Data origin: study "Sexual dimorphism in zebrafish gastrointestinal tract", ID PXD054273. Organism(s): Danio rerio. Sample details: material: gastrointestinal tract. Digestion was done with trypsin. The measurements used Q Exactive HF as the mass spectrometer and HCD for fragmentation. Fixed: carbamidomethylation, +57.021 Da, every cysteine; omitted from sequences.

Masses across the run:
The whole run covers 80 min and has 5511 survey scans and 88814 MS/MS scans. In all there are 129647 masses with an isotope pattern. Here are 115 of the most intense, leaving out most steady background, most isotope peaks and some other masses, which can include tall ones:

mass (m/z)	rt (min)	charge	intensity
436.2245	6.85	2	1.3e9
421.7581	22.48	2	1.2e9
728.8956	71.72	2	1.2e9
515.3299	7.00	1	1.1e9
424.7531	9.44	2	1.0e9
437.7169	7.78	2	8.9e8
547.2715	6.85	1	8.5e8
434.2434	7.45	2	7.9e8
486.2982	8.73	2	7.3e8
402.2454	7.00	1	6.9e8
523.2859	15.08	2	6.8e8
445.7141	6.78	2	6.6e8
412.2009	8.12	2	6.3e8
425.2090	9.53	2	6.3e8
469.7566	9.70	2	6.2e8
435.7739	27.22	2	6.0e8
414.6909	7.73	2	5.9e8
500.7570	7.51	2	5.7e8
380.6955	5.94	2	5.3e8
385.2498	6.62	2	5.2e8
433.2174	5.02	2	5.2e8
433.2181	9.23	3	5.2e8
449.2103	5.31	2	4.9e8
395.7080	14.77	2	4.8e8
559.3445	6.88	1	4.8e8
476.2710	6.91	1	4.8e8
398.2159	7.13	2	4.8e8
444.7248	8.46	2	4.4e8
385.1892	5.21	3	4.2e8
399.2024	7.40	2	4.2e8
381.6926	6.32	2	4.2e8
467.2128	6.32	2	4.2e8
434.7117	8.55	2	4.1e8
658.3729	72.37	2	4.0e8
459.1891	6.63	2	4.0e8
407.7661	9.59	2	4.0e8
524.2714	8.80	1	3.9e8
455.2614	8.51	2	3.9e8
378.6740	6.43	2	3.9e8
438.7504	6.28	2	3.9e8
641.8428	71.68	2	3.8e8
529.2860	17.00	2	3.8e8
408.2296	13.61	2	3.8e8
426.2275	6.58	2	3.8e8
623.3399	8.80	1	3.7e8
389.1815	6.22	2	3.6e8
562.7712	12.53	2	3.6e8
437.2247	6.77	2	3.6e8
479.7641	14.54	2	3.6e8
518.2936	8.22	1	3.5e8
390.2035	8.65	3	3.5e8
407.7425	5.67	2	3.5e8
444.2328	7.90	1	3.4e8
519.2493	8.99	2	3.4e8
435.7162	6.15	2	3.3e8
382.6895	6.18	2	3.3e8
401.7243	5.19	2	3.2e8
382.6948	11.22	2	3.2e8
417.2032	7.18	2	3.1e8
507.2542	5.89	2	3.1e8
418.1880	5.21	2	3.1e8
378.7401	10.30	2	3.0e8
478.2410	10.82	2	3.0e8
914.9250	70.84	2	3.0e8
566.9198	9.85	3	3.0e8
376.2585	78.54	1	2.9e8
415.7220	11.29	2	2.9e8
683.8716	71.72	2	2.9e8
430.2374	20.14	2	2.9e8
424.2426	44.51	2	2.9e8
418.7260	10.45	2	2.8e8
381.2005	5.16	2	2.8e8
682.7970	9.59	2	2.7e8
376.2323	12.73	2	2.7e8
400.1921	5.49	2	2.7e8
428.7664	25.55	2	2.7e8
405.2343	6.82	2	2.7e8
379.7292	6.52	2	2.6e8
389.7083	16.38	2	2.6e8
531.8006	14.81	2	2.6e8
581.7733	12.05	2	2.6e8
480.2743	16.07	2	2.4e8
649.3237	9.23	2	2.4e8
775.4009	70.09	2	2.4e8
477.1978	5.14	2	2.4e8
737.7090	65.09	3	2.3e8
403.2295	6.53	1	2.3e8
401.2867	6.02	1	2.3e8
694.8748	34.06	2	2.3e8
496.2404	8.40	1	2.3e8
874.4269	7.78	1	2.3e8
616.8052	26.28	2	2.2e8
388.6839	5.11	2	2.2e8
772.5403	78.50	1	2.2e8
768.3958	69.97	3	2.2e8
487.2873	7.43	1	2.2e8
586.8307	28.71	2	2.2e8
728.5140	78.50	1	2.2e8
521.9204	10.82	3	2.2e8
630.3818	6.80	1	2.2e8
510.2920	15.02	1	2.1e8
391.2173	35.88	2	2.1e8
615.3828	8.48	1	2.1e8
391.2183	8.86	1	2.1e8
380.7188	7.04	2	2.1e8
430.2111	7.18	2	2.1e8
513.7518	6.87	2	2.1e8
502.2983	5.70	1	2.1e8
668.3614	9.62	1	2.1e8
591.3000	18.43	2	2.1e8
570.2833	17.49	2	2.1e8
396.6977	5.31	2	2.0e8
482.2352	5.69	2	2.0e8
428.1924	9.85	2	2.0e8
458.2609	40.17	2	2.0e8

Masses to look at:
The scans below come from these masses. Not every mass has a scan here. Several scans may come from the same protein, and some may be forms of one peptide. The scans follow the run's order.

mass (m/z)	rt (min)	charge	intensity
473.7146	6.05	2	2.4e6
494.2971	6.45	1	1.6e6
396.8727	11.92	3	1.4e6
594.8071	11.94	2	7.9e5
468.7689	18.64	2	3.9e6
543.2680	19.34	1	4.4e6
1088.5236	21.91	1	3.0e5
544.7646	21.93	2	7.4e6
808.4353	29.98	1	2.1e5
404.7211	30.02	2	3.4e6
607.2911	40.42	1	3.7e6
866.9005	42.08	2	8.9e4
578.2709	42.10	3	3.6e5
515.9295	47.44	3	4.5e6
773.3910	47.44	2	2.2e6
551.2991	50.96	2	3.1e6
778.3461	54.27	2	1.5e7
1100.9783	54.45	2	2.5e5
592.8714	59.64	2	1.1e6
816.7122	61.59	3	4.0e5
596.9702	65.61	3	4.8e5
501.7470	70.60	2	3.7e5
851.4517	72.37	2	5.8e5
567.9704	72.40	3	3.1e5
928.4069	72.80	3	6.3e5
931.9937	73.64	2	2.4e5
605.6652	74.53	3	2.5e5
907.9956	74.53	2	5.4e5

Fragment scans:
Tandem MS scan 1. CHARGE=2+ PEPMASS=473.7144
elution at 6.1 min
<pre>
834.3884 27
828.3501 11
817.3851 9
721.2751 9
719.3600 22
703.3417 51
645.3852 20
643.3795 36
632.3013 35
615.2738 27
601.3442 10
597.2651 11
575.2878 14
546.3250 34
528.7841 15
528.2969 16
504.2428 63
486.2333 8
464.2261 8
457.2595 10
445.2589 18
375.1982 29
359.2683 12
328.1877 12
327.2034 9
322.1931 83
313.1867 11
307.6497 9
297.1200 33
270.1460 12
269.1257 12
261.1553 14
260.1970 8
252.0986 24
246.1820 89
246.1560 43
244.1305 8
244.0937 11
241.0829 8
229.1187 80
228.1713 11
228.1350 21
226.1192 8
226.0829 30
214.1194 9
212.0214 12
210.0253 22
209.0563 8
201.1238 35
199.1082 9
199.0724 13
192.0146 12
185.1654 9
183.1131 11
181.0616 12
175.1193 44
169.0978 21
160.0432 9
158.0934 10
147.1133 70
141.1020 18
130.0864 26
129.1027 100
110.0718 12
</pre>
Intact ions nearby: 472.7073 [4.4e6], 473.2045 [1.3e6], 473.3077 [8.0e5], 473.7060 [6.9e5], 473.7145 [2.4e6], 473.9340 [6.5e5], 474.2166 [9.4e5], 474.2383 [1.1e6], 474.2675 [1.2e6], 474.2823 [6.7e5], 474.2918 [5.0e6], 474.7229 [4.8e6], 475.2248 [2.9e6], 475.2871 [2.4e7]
Interpreted peaks:
| m/z | ion |
|---|---|
| 175.12 | y1 |
| 246.16 | y2 |
| 375.20 | y3 |
| 504.24 | y4 |
| 632.30 | y5 |
| 703.34 | y6 |
| 817.39 | y7 |
| 244.09 | b2 |
| 158.09 | y1-NH3 |
| 486.23 | y4-H2O |
| 615.27 | y5-NH3 |
| 307.65 | y5-H2O²⁺ |
| 226.08 | b2-H2O |
| 297.12 | b3-H2O |
Leading candidate: ENAQEEAR
Certainty: 99%
From: 4-aminobutyrate aminotransferase, mitochondrial isoform X1 (abat, A0AC58IH31)

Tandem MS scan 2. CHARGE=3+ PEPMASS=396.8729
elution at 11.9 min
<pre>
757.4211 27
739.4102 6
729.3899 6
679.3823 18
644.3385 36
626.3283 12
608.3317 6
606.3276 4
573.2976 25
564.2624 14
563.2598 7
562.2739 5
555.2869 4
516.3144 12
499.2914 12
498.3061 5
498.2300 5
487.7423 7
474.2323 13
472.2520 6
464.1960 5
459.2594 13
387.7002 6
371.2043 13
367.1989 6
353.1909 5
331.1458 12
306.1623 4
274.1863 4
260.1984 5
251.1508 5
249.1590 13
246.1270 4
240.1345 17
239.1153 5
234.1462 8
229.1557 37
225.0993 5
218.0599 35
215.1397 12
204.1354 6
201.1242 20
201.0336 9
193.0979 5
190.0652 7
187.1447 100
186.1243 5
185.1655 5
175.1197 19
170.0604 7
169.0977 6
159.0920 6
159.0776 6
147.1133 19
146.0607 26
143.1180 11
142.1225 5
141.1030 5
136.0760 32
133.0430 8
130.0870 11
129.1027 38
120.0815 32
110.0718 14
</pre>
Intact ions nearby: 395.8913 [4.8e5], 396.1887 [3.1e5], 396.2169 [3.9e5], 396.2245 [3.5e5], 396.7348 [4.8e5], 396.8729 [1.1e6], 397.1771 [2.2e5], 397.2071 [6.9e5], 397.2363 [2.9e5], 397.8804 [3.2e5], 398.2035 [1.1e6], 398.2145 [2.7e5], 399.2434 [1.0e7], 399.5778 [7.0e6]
Interpreted peaks:
| m/z | ion |
|---|---|
| 147.11 | y1 |
| 234.15 | y2 |
| 371.20 | y3 |
| 472.25 | y4 |
| 573.30 | y5 |
| 644.34 | y6 |
| 757.42 | y7 |
| 487.74 | y9²⁺ |
| 215.14 | b2 |
| 129.10 | y1-H2O |
| 130.09 | y1-NH3 |
| 353.19 | y3-H2O |
| 555.29 | y5-H2O |
| 626.33 | y6-H2O |
| 739.41 | y7-H2O |
| 187.14 | a2 |
| 331.15 | internal-LGC |
| 110.07 | H immonium |
| 133.04 | C(cam) immonium |
Leading candidate: TLGCLATTHSK
Certainty: 99%
From: 4-aminobutyrate aminotransferase, mitochondrial isoform X1 (abat, A0AC58IH31)

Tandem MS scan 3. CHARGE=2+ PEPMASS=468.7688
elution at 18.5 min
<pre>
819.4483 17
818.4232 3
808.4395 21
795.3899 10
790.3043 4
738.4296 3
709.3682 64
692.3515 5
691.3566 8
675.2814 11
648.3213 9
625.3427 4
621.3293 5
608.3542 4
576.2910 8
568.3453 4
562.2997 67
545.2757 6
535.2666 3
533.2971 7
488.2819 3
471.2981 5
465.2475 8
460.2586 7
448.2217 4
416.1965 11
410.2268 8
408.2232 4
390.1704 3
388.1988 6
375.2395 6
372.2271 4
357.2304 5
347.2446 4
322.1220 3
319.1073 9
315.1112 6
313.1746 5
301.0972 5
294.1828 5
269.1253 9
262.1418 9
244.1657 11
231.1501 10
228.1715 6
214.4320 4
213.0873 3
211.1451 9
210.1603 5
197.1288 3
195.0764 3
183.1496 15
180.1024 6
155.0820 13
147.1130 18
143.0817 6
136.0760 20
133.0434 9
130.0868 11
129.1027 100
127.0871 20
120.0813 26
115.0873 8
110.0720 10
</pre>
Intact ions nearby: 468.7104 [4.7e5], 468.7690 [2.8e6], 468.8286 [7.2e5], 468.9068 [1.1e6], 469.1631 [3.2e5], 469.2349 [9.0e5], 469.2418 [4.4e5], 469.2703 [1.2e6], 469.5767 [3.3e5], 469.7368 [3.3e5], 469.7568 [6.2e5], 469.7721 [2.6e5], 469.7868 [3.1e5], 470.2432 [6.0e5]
Interpreted peaks:
| m/z | ion |
|---|---|
| 147.11 | y1 |
| 294.18 | y2 |
| 408.22 | y3 |
| 465.25 | y4 |
| 562.30 | y5 |
| 709.37 | y6 |
| 808.44 | y7 |
| 228.17 | b2 |
| 375.24 | b3 |
| 129.10 | y1-H2O |
| 130.09 | y1-NH3 |
| 448.22 | y4-NH3 |
| 545.28 | y5-NH3 |
| 210.16 | b2-H2O |
| 211.15 | b2-NH3 |
| 357.23 | b3-H2O |
| 625.34 | b6-H2O |
| 313.17 | b6-H2O²⁺ |
| 347.24 | a3 |
| 460.26 | parent-NH3²⁺ |
| 269.13 | internal-PGN |
| 416.20 | internal-FPGN |
| 120.08 | F immonium |
Leading candidate: KVFPGNFK
Certainty: 99%
From: Mucin 13b, cell surface-associated (muc13b, E7F116)
Likely interfering peptide: GPCSALPNHVGAPK [z=3] - b2 155.08, y2 244.17, b3 315.11, y4 372.23, y6 608.35, y8 819.45

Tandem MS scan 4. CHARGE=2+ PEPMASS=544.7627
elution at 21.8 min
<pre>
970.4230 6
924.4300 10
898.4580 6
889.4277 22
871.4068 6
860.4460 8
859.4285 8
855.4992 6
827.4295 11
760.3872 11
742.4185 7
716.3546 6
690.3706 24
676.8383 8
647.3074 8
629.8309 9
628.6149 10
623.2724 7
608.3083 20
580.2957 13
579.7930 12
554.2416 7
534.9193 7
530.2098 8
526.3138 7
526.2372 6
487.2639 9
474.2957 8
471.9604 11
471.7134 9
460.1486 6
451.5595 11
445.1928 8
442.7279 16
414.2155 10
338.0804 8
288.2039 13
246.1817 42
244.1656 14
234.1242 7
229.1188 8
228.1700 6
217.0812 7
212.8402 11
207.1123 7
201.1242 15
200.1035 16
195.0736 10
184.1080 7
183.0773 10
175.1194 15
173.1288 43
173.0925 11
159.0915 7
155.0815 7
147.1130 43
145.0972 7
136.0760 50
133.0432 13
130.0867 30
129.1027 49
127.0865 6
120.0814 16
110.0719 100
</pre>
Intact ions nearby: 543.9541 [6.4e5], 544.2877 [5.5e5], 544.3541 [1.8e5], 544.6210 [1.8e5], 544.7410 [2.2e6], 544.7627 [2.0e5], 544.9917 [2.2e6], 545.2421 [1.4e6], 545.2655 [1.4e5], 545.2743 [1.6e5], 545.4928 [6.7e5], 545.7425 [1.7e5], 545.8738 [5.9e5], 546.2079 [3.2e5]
Interpreted peaks:
| m/z | ion |
|---|---|
| 175.12 | y1 |
| 288.20 | y2 |
| 647.31 | y5 |
| 760.39 | y6 |
| 889.43 | y7 |
| 200.10 | b2 |
| 183.08 | b2-NH3 |
| 554.24 | b5-NH3 |
Leading candidate: AQEIEDDLR
Certainty: 90%
From: Mucin 13b, cell surface-associated (muc13b, E7F116)

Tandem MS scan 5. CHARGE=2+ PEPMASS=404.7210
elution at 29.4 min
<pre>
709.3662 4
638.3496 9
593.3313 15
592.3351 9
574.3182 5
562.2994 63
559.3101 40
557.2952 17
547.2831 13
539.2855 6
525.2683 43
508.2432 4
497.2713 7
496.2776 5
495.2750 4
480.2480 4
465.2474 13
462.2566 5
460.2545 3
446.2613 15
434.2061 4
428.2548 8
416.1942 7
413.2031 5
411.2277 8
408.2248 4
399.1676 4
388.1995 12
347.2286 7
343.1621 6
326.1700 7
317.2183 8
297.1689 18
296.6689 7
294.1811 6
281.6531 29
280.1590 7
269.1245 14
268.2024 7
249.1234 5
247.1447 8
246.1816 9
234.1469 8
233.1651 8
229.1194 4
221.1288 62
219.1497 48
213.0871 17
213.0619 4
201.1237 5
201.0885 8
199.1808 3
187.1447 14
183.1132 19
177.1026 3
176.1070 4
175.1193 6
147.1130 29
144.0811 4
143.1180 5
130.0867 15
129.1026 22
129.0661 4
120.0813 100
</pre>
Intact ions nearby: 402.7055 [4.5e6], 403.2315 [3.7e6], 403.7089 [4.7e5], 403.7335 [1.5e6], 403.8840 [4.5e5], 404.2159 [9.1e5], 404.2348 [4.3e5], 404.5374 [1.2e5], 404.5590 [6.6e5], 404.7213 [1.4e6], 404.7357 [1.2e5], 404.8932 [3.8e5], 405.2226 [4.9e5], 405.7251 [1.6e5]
Compared with scan 3, the neutral mass is about 128.10 Da lighter. Recurring here: scan 3's y1, y2, y3, y4, y5 and y6. Shifted by that mass: that scan's b3 to 247.14 (b2 here).
Interpreted peaks:
| m/z | ion |
|---|---|
| 147.11 | y1 |
| 294.18 | y2 |
| 408.22 | y3 |
| 465.25 | y4 |
| 562.30 | y5 |
| 281.65 | y5²⁺ |
| 709.37 | y6 |
| 247.14 | b2 |
| 129.10 | y1-H2O |
| 130.09 | y1-NH3 |
| 219.15 | a2 |
| 269.12 | internal-PGN |
| 416.19 | internal-FPGN |
| 120.08 | F immonium |
Leading candidate: VFPGNFK
Certainty: 95%
From: Mucin 13b, cell surface-associated (muc13b, E7F116)

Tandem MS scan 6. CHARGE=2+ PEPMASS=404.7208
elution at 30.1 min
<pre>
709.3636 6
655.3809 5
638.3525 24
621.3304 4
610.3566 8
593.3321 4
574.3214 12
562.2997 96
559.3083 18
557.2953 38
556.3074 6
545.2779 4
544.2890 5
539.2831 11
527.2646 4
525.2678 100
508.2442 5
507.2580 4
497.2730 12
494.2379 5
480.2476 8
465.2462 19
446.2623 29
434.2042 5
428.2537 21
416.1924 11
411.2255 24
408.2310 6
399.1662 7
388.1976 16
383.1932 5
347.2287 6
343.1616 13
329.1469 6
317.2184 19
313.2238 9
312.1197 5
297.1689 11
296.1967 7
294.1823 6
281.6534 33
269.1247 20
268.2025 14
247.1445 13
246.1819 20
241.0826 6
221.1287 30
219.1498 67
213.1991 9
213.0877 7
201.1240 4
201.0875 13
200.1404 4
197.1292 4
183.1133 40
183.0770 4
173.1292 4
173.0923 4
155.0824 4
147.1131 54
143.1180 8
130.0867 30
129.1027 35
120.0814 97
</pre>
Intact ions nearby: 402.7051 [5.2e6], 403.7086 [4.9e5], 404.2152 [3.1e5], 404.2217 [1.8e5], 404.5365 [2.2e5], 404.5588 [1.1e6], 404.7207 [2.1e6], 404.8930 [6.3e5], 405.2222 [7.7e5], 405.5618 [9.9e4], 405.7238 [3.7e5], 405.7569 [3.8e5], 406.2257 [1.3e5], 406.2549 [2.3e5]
Same precursor as scan 5. Recurring here: scan 5's b2, y1, y2, y4, y5, y5²⁺ and y6.
Interpreted peaks:
| m/z | ion |
|---|---|
| 147.11 | y1 |
| 294.18 | y2 |
| 465.25 | y4 |
| 562.30 | y5 |
| 281.65 | y5²⁺ |
| 709.36 | y6 |
| 247.14 | b2 |
| 129.10 | y1-H2O |
| 130.09 | y1-NH3 |
| 545.28 | y5-NH3 |
| 219.15 | a2 |
| 269.12 | internal-PGN |
| 416.19 | internal-FPGN |
| 120.08 | F immonium |
Leading candidate: VFPGNFK
Certainty: 95%
From: Mucin 13b, cell surface-associated (muc13b, E7F116)

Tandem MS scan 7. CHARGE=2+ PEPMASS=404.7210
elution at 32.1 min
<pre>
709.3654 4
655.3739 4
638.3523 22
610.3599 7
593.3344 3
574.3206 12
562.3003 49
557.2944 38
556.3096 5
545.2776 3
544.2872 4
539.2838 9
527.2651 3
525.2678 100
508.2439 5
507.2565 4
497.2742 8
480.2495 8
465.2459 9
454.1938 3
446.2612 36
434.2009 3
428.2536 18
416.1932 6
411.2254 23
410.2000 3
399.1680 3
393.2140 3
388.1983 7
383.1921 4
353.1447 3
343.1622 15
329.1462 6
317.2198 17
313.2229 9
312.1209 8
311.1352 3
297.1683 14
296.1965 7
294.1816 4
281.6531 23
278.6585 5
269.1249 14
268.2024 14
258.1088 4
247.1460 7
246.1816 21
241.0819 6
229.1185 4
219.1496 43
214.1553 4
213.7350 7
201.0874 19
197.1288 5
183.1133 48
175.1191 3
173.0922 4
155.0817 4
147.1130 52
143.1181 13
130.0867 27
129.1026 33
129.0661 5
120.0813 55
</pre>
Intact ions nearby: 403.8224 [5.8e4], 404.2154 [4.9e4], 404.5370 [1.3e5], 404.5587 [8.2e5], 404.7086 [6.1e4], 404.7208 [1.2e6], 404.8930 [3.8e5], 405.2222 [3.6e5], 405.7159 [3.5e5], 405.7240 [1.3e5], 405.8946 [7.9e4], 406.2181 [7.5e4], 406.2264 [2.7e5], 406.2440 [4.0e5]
Same precursor as scan 5, but 3 min later. Recurring here: that scan's b2, y1, y2, y4, y5, y5²⁺ and y6.
Interpreted peaks:
| m/z | ion |
|---|---|
| 147.11 | y1 |
| 294.18 | y2 |
| 465.25 | y4 |
| 562.30 | y5 |
| 281.65 | y5²⁺ |
| 709.37 | y6 |
| 247.15 | b2 |
| 129.10 | y1-H2O |
| 130.09 | y1-NH3 |
| 545.28 | y5-NH3 |
| 219.15 | a2 |
| 269.12 | internal-PGN |
| 416.19 | internal-FPGN |
| 120.08 | F immonium |
Leading candidate: VFPGNFK
Certainty: 80%
From: Mucin 13b, cell surface-associated (muc13b, E7F116), if the peptide is right

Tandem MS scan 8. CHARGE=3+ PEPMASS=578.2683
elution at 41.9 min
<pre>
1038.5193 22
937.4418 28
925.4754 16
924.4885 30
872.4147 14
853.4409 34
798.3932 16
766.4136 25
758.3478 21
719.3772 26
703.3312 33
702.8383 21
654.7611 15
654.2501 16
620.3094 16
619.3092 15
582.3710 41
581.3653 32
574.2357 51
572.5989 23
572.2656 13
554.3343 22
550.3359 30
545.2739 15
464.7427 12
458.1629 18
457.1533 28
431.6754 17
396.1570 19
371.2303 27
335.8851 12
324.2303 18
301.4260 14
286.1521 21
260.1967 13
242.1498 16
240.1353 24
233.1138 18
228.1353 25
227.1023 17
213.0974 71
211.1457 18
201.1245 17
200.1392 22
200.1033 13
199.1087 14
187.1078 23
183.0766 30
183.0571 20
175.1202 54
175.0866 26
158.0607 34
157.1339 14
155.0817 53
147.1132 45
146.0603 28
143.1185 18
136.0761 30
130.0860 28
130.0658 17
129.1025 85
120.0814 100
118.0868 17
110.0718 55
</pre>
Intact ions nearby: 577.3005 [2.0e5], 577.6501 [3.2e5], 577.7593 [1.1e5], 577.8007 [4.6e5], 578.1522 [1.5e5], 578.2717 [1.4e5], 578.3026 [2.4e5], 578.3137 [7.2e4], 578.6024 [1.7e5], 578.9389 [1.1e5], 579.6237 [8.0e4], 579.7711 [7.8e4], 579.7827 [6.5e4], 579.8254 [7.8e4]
Interpreted peaks:
| m/z | ion |
|---|---|
| 147.11 | y1 |
| 260.20 | y2 |
| 554.33 | y4 |
| 766.41 | y6 |
| 853.44 | y7 |
| 924.49 | y8 |
| 702.84 | y13²⁺ |
| 200.10 | b2 |
| 129.10 | y1-H2O |
| 130.09 | y1-NH3 |
| 758.35 | y14-H2O²⁺ |
| 183.08 | b2-NH3 |
| 654.25 | b7-H2O |
| 396.16 | b8-H2O²⁺ |
| 431.68 | b9-H2O²⁺ |
| 654.76 | b13-H2O²⁺ |
| 572.27 | parent-H2O³⁺ |
| 572.60 | parent-NH3³⁺ |
| 620.31 | internal-PDFFI |
| 110.07 | H immonium |
| 120.08 | F immonium |
Leading candidate: QAEGGDNHASPDFFIK
Certainty: 99%
From: 4-aminobutyrate aminotransferase, mitochondrial isoform X1 (abat, A0AC58IH31)

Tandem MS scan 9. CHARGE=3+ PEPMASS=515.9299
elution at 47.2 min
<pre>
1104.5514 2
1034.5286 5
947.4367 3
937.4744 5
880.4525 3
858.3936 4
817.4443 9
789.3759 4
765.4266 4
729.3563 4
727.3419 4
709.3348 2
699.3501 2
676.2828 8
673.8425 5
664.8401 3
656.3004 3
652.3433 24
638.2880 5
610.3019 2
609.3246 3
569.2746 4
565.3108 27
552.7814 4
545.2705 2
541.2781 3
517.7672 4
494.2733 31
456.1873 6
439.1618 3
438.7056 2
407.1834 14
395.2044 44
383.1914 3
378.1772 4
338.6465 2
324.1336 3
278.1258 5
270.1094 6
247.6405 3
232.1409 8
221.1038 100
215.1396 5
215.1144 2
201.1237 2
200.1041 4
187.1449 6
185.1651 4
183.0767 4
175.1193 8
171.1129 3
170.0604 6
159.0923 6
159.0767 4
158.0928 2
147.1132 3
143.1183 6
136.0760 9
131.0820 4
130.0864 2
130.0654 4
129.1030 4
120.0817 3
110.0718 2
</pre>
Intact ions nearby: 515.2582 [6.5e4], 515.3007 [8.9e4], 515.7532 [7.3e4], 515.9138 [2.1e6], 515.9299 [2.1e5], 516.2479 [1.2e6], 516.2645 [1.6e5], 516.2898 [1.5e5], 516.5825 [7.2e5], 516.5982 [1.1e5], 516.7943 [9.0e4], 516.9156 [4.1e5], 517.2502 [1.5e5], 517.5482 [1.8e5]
Interpreted peaks:
| m/z | ion |
|---|---|
| 147.11 | y1 |
| 1104.55 | y9 |
| 552.78 | y9²⁺ |
| 609.32 | y10²⁺ |
| 673.84 | y11²⁺ |
| 200.10 | b2 |
| 129.10 | y1-H2O |
| 130.09 | y1-NH3 |
| 664.84 | y11-H2O²⁺ |
| 729.36 | y12-NH3²⁺ |
| 183.08 | b2-NH3 |
Leading candidate: AQEIEDDLRESLK
Certainty: 90%
From: Mucin 13b, cell surface-associated (muc13b, E7F116)

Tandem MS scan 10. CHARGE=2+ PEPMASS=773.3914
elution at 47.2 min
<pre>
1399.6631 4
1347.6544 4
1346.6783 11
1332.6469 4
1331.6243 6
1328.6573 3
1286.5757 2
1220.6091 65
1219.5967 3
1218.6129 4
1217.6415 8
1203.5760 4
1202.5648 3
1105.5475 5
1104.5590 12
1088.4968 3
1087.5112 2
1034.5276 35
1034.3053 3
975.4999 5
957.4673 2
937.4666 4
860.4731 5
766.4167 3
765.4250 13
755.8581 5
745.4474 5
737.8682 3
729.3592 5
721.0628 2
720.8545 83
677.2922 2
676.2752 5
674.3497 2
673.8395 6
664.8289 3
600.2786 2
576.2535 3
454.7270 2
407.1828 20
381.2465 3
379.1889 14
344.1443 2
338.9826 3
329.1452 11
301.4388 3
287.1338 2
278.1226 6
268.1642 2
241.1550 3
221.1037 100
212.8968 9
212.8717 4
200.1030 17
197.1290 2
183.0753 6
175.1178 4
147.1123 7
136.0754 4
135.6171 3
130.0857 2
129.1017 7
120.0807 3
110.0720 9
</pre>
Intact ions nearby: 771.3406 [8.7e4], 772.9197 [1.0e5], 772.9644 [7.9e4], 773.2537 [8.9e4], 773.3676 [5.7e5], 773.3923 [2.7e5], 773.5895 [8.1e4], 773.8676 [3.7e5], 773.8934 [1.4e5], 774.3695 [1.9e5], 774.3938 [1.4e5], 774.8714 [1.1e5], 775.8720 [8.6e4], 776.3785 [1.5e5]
Same neutral mass as scan 9, in a different charge state and at about the same time. Shared peaks include that scan's b2, y1, y9 and y11²⁺.
Interpreted peaks:
| m/z | ion |
|---|---|
| 147.11 | y1 |
| 745.45 | y6 |
| 860.47 | y7 |
| 975.50 | y8 |
| 1104.56 | y9 |
| 1217.64 | y10 |
| 1346.68 | y11 |
| 673.84 | y11²⁺ |
| 737.87 | y12²⁺ |
| 200.10 | b2 |
| 329.15 | b3 |
| 600.28 | b10²⁺ |
| 1286.58 | b11 |
| 1399.66 | b12 |
| 129.10 | y1-H2O |
| 130.09 | y1-NH3 |
| 1087.51 | y9-NH3 |
| 1328.66 | y11-H2O |
| 664.83 | y11-H2O²⁺ |
| 729.36 | y12-NH3²⁺ |
| 183.08 | b2-NH3 |
| 344.14 | internal-DDL |
Leading candidate: AQEIEDDLRESLK
Certainty: 99%
From: Mucin 13b, cell surface-associated (muc13b, E7F116)

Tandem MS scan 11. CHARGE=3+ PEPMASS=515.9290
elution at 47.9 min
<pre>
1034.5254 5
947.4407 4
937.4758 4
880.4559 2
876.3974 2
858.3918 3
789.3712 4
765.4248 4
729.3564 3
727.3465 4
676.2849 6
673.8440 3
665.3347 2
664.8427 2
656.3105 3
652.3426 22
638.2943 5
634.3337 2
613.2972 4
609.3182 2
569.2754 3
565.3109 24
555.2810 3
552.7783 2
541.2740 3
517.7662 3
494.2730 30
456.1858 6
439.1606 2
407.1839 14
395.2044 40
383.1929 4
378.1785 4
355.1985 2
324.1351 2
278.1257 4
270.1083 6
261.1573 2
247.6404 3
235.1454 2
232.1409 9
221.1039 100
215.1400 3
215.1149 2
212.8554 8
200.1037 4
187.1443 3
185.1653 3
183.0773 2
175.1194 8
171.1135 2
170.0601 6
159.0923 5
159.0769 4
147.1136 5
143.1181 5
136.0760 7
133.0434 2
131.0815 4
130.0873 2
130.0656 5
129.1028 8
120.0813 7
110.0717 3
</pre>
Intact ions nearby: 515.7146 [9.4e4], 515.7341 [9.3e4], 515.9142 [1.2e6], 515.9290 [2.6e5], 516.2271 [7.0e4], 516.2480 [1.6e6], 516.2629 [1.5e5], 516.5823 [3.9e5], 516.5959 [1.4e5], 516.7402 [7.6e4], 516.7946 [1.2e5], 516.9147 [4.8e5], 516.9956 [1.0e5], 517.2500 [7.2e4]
Same precursor as scan 9. The peaks in common include scan 9's b2, y1, y9²⁺, y10²⁺ and y11²⁺.
Interpreted peaks:
| m/z | ion |
|---|---|
| 147.11 | y1 |
| 552.78 | y9²⁺ |
| 609.32 | y10²⁺ |
| 673.84 | y11²⁺ |
| 200.10 | b2 |
| 129.10 | y1-H2O |
| 130.09 | y1-NH3 |
| 664.84 | y11-H2O²⁺ |
| 665.33 | y11-NH3²⁺ |
| 729.36 | y12-NH3²⁺ |
| 183.08 | b2-NH3 |
Leading candidate: AQEIEDDLRESLK
Certainty: 90%
From: Mucin 13b, cell surface-associated (muc13b, E7F116)

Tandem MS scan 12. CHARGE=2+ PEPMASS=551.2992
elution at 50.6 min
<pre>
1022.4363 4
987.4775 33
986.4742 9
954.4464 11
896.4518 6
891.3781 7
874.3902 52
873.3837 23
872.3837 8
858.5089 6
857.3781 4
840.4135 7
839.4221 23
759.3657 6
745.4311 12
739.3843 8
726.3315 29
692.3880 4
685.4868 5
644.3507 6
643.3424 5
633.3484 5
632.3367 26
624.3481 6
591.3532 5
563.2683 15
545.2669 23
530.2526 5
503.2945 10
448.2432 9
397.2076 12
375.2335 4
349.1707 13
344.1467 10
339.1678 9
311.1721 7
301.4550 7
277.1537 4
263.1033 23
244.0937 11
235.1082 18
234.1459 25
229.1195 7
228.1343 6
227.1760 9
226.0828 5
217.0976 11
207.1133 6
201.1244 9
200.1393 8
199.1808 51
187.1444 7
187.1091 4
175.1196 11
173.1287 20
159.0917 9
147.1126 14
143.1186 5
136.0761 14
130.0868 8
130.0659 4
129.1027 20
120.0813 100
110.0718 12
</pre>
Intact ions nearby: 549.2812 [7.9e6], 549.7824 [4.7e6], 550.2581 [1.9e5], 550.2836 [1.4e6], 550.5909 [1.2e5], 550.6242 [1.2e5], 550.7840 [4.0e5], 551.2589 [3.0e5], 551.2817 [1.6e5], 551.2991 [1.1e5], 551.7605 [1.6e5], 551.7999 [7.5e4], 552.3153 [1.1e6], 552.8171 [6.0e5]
Interpreted peaks:
| m/z | ion |
|---|---|
| 175.12 | y1 |
| 375.23 | y3 |
| 503.29 | y4 |
| 632.34 | y5 |
| 745.43 | y6 |
| 858.51 | y7 |
| 244.09 | b2 |
| 226.08 | b2-H2O |
| 339.17 | b3-H2O |
Leading candidate: ENLLEQVTR
Certainty: 90%
From: 4-aminobutyrate aminotransferase, mitochondrial isoform X1 (abat, A0AC58IH31)
Likely interfering peptide: FDLYDVDSK [z=2] - y1 147.11, y2 234.15, b2 263.10, y3 349.17, y4 448.24, y5 563.27, y6 726.33, y7 839.42, y8 954.45

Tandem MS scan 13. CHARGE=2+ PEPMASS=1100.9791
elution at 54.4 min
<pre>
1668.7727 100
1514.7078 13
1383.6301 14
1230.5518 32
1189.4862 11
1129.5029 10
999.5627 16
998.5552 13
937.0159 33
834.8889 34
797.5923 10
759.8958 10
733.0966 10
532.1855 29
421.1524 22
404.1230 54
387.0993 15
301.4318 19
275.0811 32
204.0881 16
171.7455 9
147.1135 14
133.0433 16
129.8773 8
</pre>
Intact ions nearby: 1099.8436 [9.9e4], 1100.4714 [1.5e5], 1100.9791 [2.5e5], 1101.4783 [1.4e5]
Interpreted peaks:
| m/z | ion |
|---|---|
| 147.11 | y1 |
| 1129.50 | y9 |
| 1230.55 | y10 |
| 1514.71 | y14 |
| 1668.77 | y16 |
| 834.89 | y16²⁺ |
| 275.08 | b2 |
| 404.12 | b3 |
| 532.19 | b4 |
| 1383.63 | y12-NH3 |
| 387.10 | b3-NH3 |
| 133.04 | a1 |
Leading candidate: CNEQPGGGAVTCTCLDGYIK with an M+1 precursor
Certainty: 90%
From: Mucin 13b, cell surface-associated (muc13b, E7F116)

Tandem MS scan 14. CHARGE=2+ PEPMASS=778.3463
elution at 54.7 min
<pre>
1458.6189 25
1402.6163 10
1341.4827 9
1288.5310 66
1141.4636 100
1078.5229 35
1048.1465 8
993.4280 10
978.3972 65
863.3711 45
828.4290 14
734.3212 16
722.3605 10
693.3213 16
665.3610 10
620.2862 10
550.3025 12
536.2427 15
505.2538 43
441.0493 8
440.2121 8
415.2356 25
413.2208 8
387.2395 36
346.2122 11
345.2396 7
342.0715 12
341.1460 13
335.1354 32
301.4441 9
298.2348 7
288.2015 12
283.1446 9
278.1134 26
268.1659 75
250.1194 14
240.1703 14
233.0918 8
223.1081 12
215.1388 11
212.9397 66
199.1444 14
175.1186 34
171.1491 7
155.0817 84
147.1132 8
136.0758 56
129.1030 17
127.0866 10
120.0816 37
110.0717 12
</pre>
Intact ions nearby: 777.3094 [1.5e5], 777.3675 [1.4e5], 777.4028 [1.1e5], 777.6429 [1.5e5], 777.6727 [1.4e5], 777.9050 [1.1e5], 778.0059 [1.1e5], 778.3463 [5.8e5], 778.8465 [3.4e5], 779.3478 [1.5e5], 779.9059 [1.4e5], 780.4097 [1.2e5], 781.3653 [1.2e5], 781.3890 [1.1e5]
Interpreted peaks:
| m/z | ion |
|---|---|
| 175.12 | y1 |
| 288.20 | y2 |
| 505.25 | y4 |
| 620.29 | y5 |
| 734.32 | y6 |
| 863.37 | y7 |
| 978.40 | y8 |
| 1141.46 | y9 |
| 1288.53 | y10 |
| 1458.62 | y12 |
| 155.08 | b2 |
| 268.17 | b3 |
| 415.24 | b4 |
| 693.32 | b6 |
| 127.09 | a2 |
| 240.17 | a3 |
| 387.24 | a4 |
| 120.08 | F immonium |
| 136.08 | Y immonium |
Leading candidate: PGLFYDENDGCIR
Certainty: 99%
From: Mucin 13b, cell surface-associated (muc13b, E7F116)

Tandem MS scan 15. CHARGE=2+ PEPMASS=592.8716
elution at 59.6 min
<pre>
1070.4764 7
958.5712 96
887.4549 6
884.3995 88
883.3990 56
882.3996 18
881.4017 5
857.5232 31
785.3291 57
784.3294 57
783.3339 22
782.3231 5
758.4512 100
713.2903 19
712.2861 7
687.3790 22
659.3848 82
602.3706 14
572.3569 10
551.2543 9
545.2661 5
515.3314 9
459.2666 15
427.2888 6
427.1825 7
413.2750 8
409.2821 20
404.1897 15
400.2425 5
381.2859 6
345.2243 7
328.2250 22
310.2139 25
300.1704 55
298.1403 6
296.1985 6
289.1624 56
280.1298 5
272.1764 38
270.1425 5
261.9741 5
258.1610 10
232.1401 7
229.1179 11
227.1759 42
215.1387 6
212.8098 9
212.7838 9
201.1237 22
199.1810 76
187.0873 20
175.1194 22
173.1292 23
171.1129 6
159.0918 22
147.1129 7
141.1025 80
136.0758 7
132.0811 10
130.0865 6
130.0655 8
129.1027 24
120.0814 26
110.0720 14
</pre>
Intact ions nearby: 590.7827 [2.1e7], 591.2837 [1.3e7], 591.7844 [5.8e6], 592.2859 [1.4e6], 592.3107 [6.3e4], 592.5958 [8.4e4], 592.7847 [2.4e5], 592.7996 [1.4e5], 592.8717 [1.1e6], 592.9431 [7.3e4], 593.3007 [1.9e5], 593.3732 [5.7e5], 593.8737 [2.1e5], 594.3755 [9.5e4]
Interpreted peaks:
| m/z | ion |
|---|---|
| 175.12 | y1 |
| 232.14 | y2 |
| 345.22 | y3 |
| 515.33 | y5 |
| 602.37 | y6 |
| 659.38 | y7 |
| 758.45 | y8 |
| 857.52 | y9 |
| 958.57 | y10 |
| 227.18 | b2 |
| 328.23 | b3 |
| 427.29 | b4 |
| 310.21 | b3-H2O |
| 409.28 | b4-H2O |
| 199.18 | a2 |
| 413.28 | internal-ITVV |
Leading candidate: IITVVGSGLIGR
Certainty: 99%
From: L-gulonate 3-dehydrogenase (cryl1, Q0V973)

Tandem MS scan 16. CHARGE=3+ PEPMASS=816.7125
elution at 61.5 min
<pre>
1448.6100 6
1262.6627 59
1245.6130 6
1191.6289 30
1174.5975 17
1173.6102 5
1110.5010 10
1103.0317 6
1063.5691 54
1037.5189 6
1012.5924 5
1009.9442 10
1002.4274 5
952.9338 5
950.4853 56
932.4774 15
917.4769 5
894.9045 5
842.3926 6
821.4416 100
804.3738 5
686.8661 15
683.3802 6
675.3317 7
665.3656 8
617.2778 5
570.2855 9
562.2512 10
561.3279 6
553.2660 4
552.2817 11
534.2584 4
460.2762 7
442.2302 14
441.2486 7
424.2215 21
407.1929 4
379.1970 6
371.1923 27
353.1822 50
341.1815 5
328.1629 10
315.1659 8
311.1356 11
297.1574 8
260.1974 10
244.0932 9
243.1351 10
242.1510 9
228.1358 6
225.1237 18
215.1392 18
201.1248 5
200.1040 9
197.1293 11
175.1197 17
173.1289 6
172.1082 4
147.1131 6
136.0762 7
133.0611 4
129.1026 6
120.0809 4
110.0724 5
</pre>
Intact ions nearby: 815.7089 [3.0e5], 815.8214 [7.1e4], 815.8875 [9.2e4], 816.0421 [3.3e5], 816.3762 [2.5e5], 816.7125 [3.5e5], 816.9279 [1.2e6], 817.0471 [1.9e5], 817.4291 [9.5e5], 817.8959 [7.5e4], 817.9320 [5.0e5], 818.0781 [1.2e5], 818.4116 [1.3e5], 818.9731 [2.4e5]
Interpreted peaks: no assignments
Leading candidate: no peptide assigned

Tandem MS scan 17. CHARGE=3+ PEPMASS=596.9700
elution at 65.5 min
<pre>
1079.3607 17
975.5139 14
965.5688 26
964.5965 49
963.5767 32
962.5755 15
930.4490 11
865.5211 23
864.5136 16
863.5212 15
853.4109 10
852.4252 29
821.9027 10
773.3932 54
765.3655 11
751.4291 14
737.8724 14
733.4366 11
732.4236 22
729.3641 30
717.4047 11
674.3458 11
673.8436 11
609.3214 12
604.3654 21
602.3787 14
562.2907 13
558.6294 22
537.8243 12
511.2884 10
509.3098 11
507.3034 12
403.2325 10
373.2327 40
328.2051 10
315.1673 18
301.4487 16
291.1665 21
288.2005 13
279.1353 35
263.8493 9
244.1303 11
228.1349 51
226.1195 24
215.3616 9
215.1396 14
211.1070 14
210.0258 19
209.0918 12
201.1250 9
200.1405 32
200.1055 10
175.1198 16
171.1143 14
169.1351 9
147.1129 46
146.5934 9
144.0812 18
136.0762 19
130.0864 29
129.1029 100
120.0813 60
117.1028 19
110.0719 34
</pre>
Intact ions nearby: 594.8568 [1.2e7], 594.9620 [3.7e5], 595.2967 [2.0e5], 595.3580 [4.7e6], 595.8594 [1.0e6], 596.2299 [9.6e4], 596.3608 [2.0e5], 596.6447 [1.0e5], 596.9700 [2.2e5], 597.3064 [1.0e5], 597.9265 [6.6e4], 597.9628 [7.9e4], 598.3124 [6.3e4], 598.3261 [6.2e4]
Relative to scan 10, the neutral mass is about 243.12 Da heavier. Shared peaks include scan 10's y1, y8, y11²⁺ and y12²⁺.
Interpreted peaks:
| m/z | ion |
|---|---|
| 147.11 | y1 |
| 373.23 | y6²⁺ |
| 975.51 | y8 |
| 609.32 | y10²⁺ |
| 673.84 | y11²⁺ |
| 737.87 | y12²⁺ |
| 773.39 | y13²⁺ |
| 558.63 | y14³⁺ |
| 244.13 | b2 |
| 315.17 | b3 |
| 765.37 | b13²⁺ |
| 821.90 | b14²⁺ |
| 129.10 | y1-H2O |
| 130.09 | y1-NH3 |
| 729.36 | y12-NH3²⁺ |
| 226.12 | b2-H2O |
| 674.35 | y11²⁺ M+1 |
Leading candidate: DKAQEIEDDLRESLK
Certainty: 99%
From: Mucin 13b, cell surface-associated (muc13b, E7F116)

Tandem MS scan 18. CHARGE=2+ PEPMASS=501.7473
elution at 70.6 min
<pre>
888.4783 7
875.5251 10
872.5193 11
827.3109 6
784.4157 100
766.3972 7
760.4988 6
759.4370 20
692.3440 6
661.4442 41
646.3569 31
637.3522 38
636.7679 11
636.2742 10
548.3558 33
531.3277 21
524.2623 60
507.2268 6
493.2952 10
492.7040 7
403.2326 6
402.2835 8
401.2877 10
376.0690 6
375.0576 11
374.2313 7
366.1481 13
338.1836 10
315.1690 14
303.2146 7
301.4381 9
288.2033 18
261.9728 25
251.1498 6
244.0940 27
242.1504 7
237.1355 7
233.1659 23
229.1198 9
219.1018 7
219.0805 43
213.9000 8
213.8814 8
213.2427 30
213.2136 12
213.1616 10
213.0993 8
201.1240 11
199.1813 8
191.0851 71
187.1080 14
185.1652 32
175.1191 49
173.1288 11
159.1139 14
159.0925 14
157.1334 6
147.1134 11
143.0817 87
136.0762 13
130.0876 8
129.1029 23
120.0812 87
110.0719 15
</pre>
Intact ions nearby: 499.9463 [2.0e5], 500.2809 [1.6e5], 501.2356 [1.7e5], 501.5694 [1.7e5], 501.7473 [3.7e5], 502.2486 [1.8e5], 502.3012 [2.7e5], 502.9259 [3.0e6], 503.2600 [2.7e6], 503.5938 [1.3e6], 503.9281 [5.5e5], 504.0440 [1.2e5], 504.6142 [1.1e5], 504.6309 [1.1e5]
Interpreted peaks:
| m/z | ion |
|---|---|
| 175.12 | y1 |
| 338.18 | y2 |
| 524.26 | y3 |
| 637.35 | y4 |
| 784.42 | y5 |
| 219.08 | b2 |
| 366.15 | b3 |
| 191.09 | a2 |
| 120.08 | F immonium |
| 136.08 | Y immonium |
| 159.09 | W immonium |
Leading candidate: SMFIWYR
Certainty: 99%
From: 4-aminobutyrate aminotransferase, mitochondrial isoform X1 (abat, A0AC58IH31)

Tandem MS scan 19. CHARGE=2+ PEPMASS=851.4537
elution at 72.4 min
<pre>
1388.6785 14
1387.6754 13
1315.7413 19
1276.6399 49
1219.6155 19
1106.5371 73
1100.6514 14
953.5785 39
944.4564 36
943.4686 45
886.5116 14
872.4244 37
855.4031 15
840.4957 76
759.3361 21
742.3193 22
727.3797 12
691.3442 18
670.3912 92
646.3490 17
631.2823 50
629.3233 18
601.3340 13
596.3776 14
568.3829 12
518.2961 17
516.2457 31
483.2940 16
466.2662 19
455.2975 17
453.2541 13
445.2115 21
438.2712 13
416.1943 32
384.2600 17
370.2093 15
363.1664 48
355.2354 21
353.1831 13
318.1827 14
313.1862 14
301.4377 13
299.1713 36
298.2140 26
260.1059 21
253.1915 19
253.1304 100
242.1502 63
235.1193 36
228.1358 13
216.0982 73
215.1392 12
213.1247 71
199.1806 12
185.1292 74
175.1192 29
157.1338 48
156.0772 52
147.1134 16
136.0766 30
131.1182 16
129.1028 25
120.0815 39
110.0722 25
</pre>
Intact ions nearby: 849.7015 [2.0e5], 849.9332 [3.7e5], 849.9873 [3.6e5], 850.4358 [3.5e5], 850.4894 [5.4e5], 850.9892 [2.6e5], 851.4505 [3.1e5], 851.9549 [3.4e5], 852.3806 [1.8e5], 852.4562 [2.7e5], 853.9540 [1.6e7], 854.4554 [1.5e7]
Interpreted peaks:
| m/z | ion |
|---|---|
| 156.08 | y1 |
| 253.13 | y2 |
| 416.19 | y3 |
| 631.28 | y5 |
| 759.34 | y6 |
| 872.42 | y7 |
| 943.47 | y8 |
| 1106.54 | y9 |
| 1219.62 | y10 |
| 1276.64 | y11 |
| 185.13 | b2 |
| 298.21 | b3 |
| 483.29 | b5 |
| 596.38 | b6 |
| 235.12 | y2-H2O |
| 742.32 | y6-NH3 |
| 855.40 | y7-NH3 |
| 1387.68 | y12-NH3 |
| 466.27 | b5-NH3 |
| 157.13 | a2 |
| 455.30 | a5 |
| 568.38 | a6 |
| 216.10 | internal-QS |
| 242.15 | internal-LQ |
| 299.17 | internal-LQG |
| 313.19 | internal-ALQ |
| 355.24 | internal-LLQ |
| 110.07 | H immonium |
| 136.08 | Y immonium |
| 1388.68 | y12-NH3 M+1 |
Leading candidate: ALLQGLYALQSQYPH
Certainty: 99%
From: 4-aminobutyrate aminotransferase, mitochondrial isoform X1 (abat, A0AC58IH31)

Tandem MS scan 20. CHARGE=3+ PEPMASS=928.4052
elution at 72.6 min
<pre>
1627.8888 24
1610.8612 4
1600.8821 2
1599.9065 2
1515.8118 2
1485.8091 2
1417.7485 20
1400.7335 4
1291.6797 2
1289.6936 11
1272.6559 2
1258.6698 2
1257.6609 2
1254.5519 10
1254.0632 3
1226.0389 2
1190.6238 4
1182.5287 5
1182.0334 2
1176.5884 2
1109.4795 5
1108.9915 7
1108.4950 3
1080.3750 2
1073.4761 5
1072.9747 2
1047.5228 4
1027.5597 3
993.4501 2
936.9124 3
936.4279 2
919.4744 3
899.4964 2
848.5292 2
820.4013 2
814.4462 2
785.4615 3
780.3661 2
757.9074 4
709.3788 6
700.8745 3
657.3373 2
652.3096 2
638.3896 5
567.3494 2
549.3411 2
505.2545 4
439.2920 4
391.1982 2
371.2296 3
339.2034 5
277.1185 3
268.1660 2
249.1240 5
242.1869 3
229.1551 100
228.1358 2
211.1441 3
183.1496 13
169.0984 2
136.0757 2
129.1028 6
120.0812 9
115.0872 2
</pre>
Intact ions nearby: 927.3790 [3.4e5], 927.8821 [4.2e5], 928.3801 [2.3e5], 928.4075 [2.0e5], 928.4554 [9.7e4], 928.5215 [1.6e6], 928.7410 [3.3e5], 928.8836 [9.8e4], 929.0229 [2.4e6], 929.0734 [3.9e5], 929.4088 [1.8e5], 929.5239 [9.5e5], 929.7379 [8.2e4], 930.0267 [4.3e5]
Interpreted peaks:
| m/z | ion |
|---|---|
| 505.25 | y4 |
| 936.43 | y15²⁺ |
| 1072.97 | y17²⁺ |
| 1108.50 | y18²⁺ |
| 1182.03 | y19²⁺ |
| 1254.06 | y21²⁺ |
| 277.12 | b2 |
| 1073.48 | b18-H2O²⁺ |
| 249.12 | a2 |
| 120.08 | F immonium |
| 136.08 | Y immonium |
| 1108.99 | y18²⁺ M+1 |
Leading candidate: FEGSFACICRPGLFYDENDGCIR
Certainty: 90%
From: Mucin 13b, cell surface-associated (muc13b, E7F116)

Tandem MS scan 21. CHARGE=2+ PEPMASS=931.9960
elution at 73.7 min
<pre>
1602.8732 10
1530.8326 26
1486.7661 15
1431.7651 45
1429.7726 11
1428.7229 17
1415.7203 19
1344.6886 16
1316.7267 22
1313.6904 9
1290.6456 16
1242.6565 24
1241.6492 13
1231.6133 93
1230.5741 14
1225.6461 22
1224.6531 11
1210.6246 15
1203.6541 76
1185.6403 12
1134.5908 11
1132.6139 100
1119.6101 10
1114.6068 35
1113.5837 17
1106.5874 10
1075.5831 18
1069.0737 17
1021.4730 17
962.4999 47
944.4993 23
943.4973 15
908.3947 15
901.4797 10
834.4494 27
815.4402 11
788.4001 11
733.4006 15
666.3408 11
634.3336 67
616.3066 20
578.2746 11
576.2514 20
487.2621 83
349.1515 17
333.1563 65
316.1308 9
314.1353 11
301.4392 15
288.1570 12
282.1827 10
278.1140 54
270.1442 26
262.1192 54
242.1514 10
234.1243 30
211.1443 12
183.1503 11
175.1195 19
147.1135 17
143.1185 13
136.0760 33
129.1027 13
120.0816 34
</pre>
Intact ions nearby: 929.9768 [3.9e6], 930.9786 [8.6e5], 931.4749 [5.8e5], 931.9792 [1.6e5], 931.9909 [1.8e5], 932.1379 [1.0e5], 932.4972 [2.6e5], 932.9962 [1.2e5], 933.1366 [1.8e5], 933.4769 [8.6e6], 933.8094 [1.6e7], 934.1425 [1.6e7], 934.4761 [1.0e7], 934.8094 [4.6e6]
Interpreted peaks:
| m/z | ion |
|---|---|
| 175.12 | y1 |
| 487.26 | y4 |
| 634.33 | y5 |
| 733.40 | y6 |
| 834.45 | y7 |
| 962.50 | y8 |
| 1075.58 | y9 |
| 1132.61 | y10 |
| 1203.65 | y11 |
| 1316.73 | y12 |
| 1431.77 | y13 |
| 1530.83 | y14 |
| 262.12 | b2 |
| 333.16 | b3 |
| 788.40 | b8 |
| 901.48 | b9 |
| 944.50 | y8-H2O |
| 1114.61 | y10-H2O |
| 1185.64 | y11-H2O |
| 316.13 | b3-NH3 |
| 234.12 | a2 |
| 242.15 | internal-LQ |
| 120.08 | F immonium |
Leading candidate: NFAVDLAGLQTVFPSQR
Certainty: 99%
From: Si:dkeyp-82a1.6 (si:dkeyp-82a1.6, E9QJ57)

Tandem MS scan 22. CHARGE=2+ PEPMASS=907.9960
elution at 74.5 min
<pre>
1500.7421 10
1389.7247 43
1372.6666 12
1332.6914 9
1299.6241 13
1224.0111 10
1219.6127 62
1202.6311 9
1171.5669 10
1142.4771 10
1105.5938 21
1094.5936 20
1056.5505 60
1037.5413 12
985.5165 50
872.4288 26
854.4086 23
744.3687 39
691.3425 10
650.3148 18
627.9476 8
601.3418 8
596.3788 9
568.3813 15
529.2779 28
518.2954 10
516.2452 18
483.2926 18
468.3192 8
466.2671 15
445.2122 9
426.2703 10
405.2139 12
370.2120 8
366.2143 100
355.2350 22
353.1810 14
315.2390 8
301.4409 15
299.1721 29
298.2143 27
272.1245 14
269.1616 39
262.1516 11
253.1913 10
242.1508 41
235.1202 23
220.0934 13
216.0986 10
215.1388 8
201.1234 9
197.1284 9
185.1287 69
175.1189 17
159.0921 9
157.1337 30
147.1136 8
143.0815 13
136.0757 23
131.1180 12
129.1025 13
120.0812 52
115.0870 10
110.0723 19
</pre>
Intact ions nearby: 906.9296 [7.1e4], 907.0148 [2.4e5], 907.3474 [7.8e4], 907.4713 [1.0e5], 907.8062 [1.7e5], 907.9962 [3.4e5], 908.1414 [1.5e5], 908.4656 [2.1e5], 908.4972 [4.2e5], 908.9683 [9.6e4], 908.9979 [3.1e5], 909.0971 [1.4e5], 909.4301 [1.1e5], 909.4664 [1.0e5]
Compared with scan 19, the neutral mass is about 113.08 Da heavier. Recurring here: that scan's b2, b3, b5 and b6. Shifted by that mass: scan 19's y1 to 269.16 (y2 here), y2 to 366.21 (y3 here), y3 to 529.28 (y4 here), y5 to 744.37 (y6 here), y6 to 872.43 (y7 here).
Interpreted peaks:
| m/z | ion |
|---|---|
| 269.16 | y2 |
| 366.21 | y3 |
| 529.28 | y4 |
| 744.37 | y6 |
| 872.43 | y7 |
| 985.52 | y8 |
| 1056.55 | y9 |
| 1219.61 | y10 |
| 1332.69 | y11 |
| 1389.72 | y12 |
| 185.13 | b2 |
| 298.21 | b3 |
| 426.27 | b4 |
| 483.29 | b5 |
| 596.38 | b6 |
| 1500.74 | y13-NH3 |
| 466.27 | b5-NH3 |
| 157.13 | a2 |
| 568.38 | a6 |
| 216.10 | internal-QS |
| 235.12 | internal-PH |
| 242.15 | internal-LQ |
| 299.17 | internal-LQG |
| 355.24 | internal-LLQ |
| 405.21 | internal-GLYA |
| 110.07 | H immonium |
| 136.08 | Y immonium |
Leading candidate: ALLQGLYALQSQYPHL
Certainty: 99%
From: 4-aminobutyrate aminotransferase, mitochondrial isoform X1 (abat, A0AC58IH31)

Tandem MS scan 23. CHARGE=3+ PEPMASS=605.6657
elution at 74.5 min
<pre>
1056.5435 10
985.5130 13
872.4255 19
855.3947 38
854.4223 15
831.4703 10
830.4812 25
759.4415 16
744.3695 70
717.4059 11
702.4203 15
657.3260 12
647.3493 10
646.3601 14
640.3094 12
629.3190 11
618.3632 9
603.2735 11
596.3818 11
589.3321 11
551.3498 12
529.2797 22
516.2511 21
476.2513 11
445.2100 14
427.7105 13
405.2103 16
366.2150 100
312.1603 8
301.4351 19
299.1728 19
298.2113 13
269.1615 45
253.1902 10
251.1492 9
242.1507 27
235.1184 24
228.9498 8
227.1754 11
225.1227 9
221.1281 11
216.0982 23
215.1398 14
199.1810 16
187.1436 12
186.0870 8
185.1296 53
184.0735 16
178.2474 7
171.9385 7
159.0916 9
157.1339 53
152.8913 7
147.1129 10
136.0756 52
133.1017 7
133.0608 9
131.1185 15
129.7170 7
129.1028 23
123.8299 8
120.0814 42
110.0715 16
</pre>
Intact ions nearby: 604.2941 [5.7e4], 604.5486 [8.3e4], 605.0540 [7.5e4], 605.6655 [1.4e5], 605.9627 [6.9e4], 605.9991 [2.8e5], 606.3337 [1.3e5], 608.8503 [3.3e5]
The same neutral mass as scan 22, at another charge and at about the same time. Recurring here: that scan's b6, y2, y3, y4, y6, y7, y8 and y9.
Interpreted peaks:
| m/z | ion |
|---|---|
| 269.16 | y2 |
| 366.22 | y3 |
| 529.28 | y4 |
| 657.33 | y5 |
| 744.37 | y6 |
| 872.43 | y7 |
| 985.51 | y8 |
| 1056.54 | y9 |
| 185.13 | b2 |
| 298.21 | b3 |
| 596.38 | b6 |
| 759.44 | b7 |
| 830.48 | b8 |
| 251.15 | y2-H2O |
| 640.31 | y5-NH3 |
| 854.42 | y7-H2O |
| 855.39 | y7-NH3 |
| 427.71 | y7-H2O²⁺ |
| 157.13 | a2 |
| 186.09 | internal-QG |
| 199.18 | internal-LL-CO |
| 216.10 | internal-QS |
| 227.18 | internal-LL |
| 235.12 | internal-PH |
| 242.15 | internal-LQ |
| 299.17 | internal-LQG |
| 476.25 | internal-YALQ |
| 110.07 | H immonium |
| 136.08 | Y immonium |
Leading candidate: ALLQGLYALQSQYPHL
Certainty: 99%
From: 4-aminobutyrate aminotransferase, mitochondrial isoform X1 (abat, A0AC58IH31)

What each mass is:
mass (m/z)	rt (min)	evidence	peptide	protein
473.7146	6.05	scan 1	ENAQEEAR	abat
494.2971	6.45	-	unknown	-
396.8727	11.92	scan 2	TLGCLATTHSK	abat
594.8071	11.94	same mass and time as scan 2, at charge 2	TLGCLATTHSK	abat
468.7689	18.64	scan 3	KVFPGNFK	muc13b
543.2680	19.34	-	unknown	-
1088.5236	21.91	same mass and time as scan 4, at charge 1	AQEIEDDLR	muc13b
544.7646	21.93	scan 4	AQEIEDDLR	muc13b
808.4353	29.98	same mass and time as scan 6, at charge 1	VFPGNFK	muc13b
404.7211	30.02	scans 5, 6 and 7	VFPGNFK	muc13b
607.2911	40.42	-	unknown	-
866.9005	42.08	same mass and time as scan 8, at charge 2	QAEGGDNHASPDFFIK	abat
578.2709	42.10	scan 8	QAEGGDNHASPDFFIK	abat
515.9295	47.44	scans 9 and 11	AQEIEDDLRESLK	muc13b
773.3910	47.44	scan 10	AQEIEDDLRESLK	muc13b
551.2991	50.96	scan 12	ENLLEQVTR	abat
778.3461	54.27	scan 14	PGLFYDENDGCIR	muc13b
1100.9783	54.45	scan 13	CNEQPGGGAVTCTCLDGYIK with an M+1 precursor	muc13b
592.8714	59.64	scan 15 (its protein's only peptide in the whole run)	IITVVGSGLIGR	cryl1 (rests on one peptide)
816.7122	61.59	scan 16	unknown	-
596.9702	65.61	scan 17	DKAQEIEDDLRESLK	muc13b
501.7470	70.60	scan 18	SMFIWYR	abat
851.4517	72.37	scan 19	ALLQGLYALQSQYPH	abat
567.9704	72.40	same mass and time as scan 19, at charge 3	ALLQGLYALQSQYPH	abat
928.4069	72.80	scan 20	FEGSFACICRPGLFYDENDGCIR	muc13b
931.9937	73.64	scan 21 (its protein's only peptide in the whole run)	NFAVDLAGLQTVFPSQR	si:dkeyp-82a1.6 (rests on one peptide)
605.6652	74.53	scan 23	ALLQGLYALQSQYPHL	abat
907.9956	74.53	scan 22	ALLQGLYALQSQYPHL	abat

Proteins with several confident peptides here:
- Scans 1, 2, 8, 12, 18, 19, 22 and 23: 7 peptides of 4-aminobutyrate aminotransferase, mitochondrial isoform X1 (abat, A0AC58IH31). These scans cover residues 174-180, 221-231, 261-268, 296-311, 402-410 and 414-429 of its 500 residues.
- Scans 3, 4, 5, 6, 9, 10, 11, 13, 14, 17 and 20: 8 peptides of Mucin 13b, cell surface-associated (muc13b, E7F116). These scans cover residues 177-199, 201-208, 227-241 and 308-327 of its 506 residues. Scan 7 may belong here too.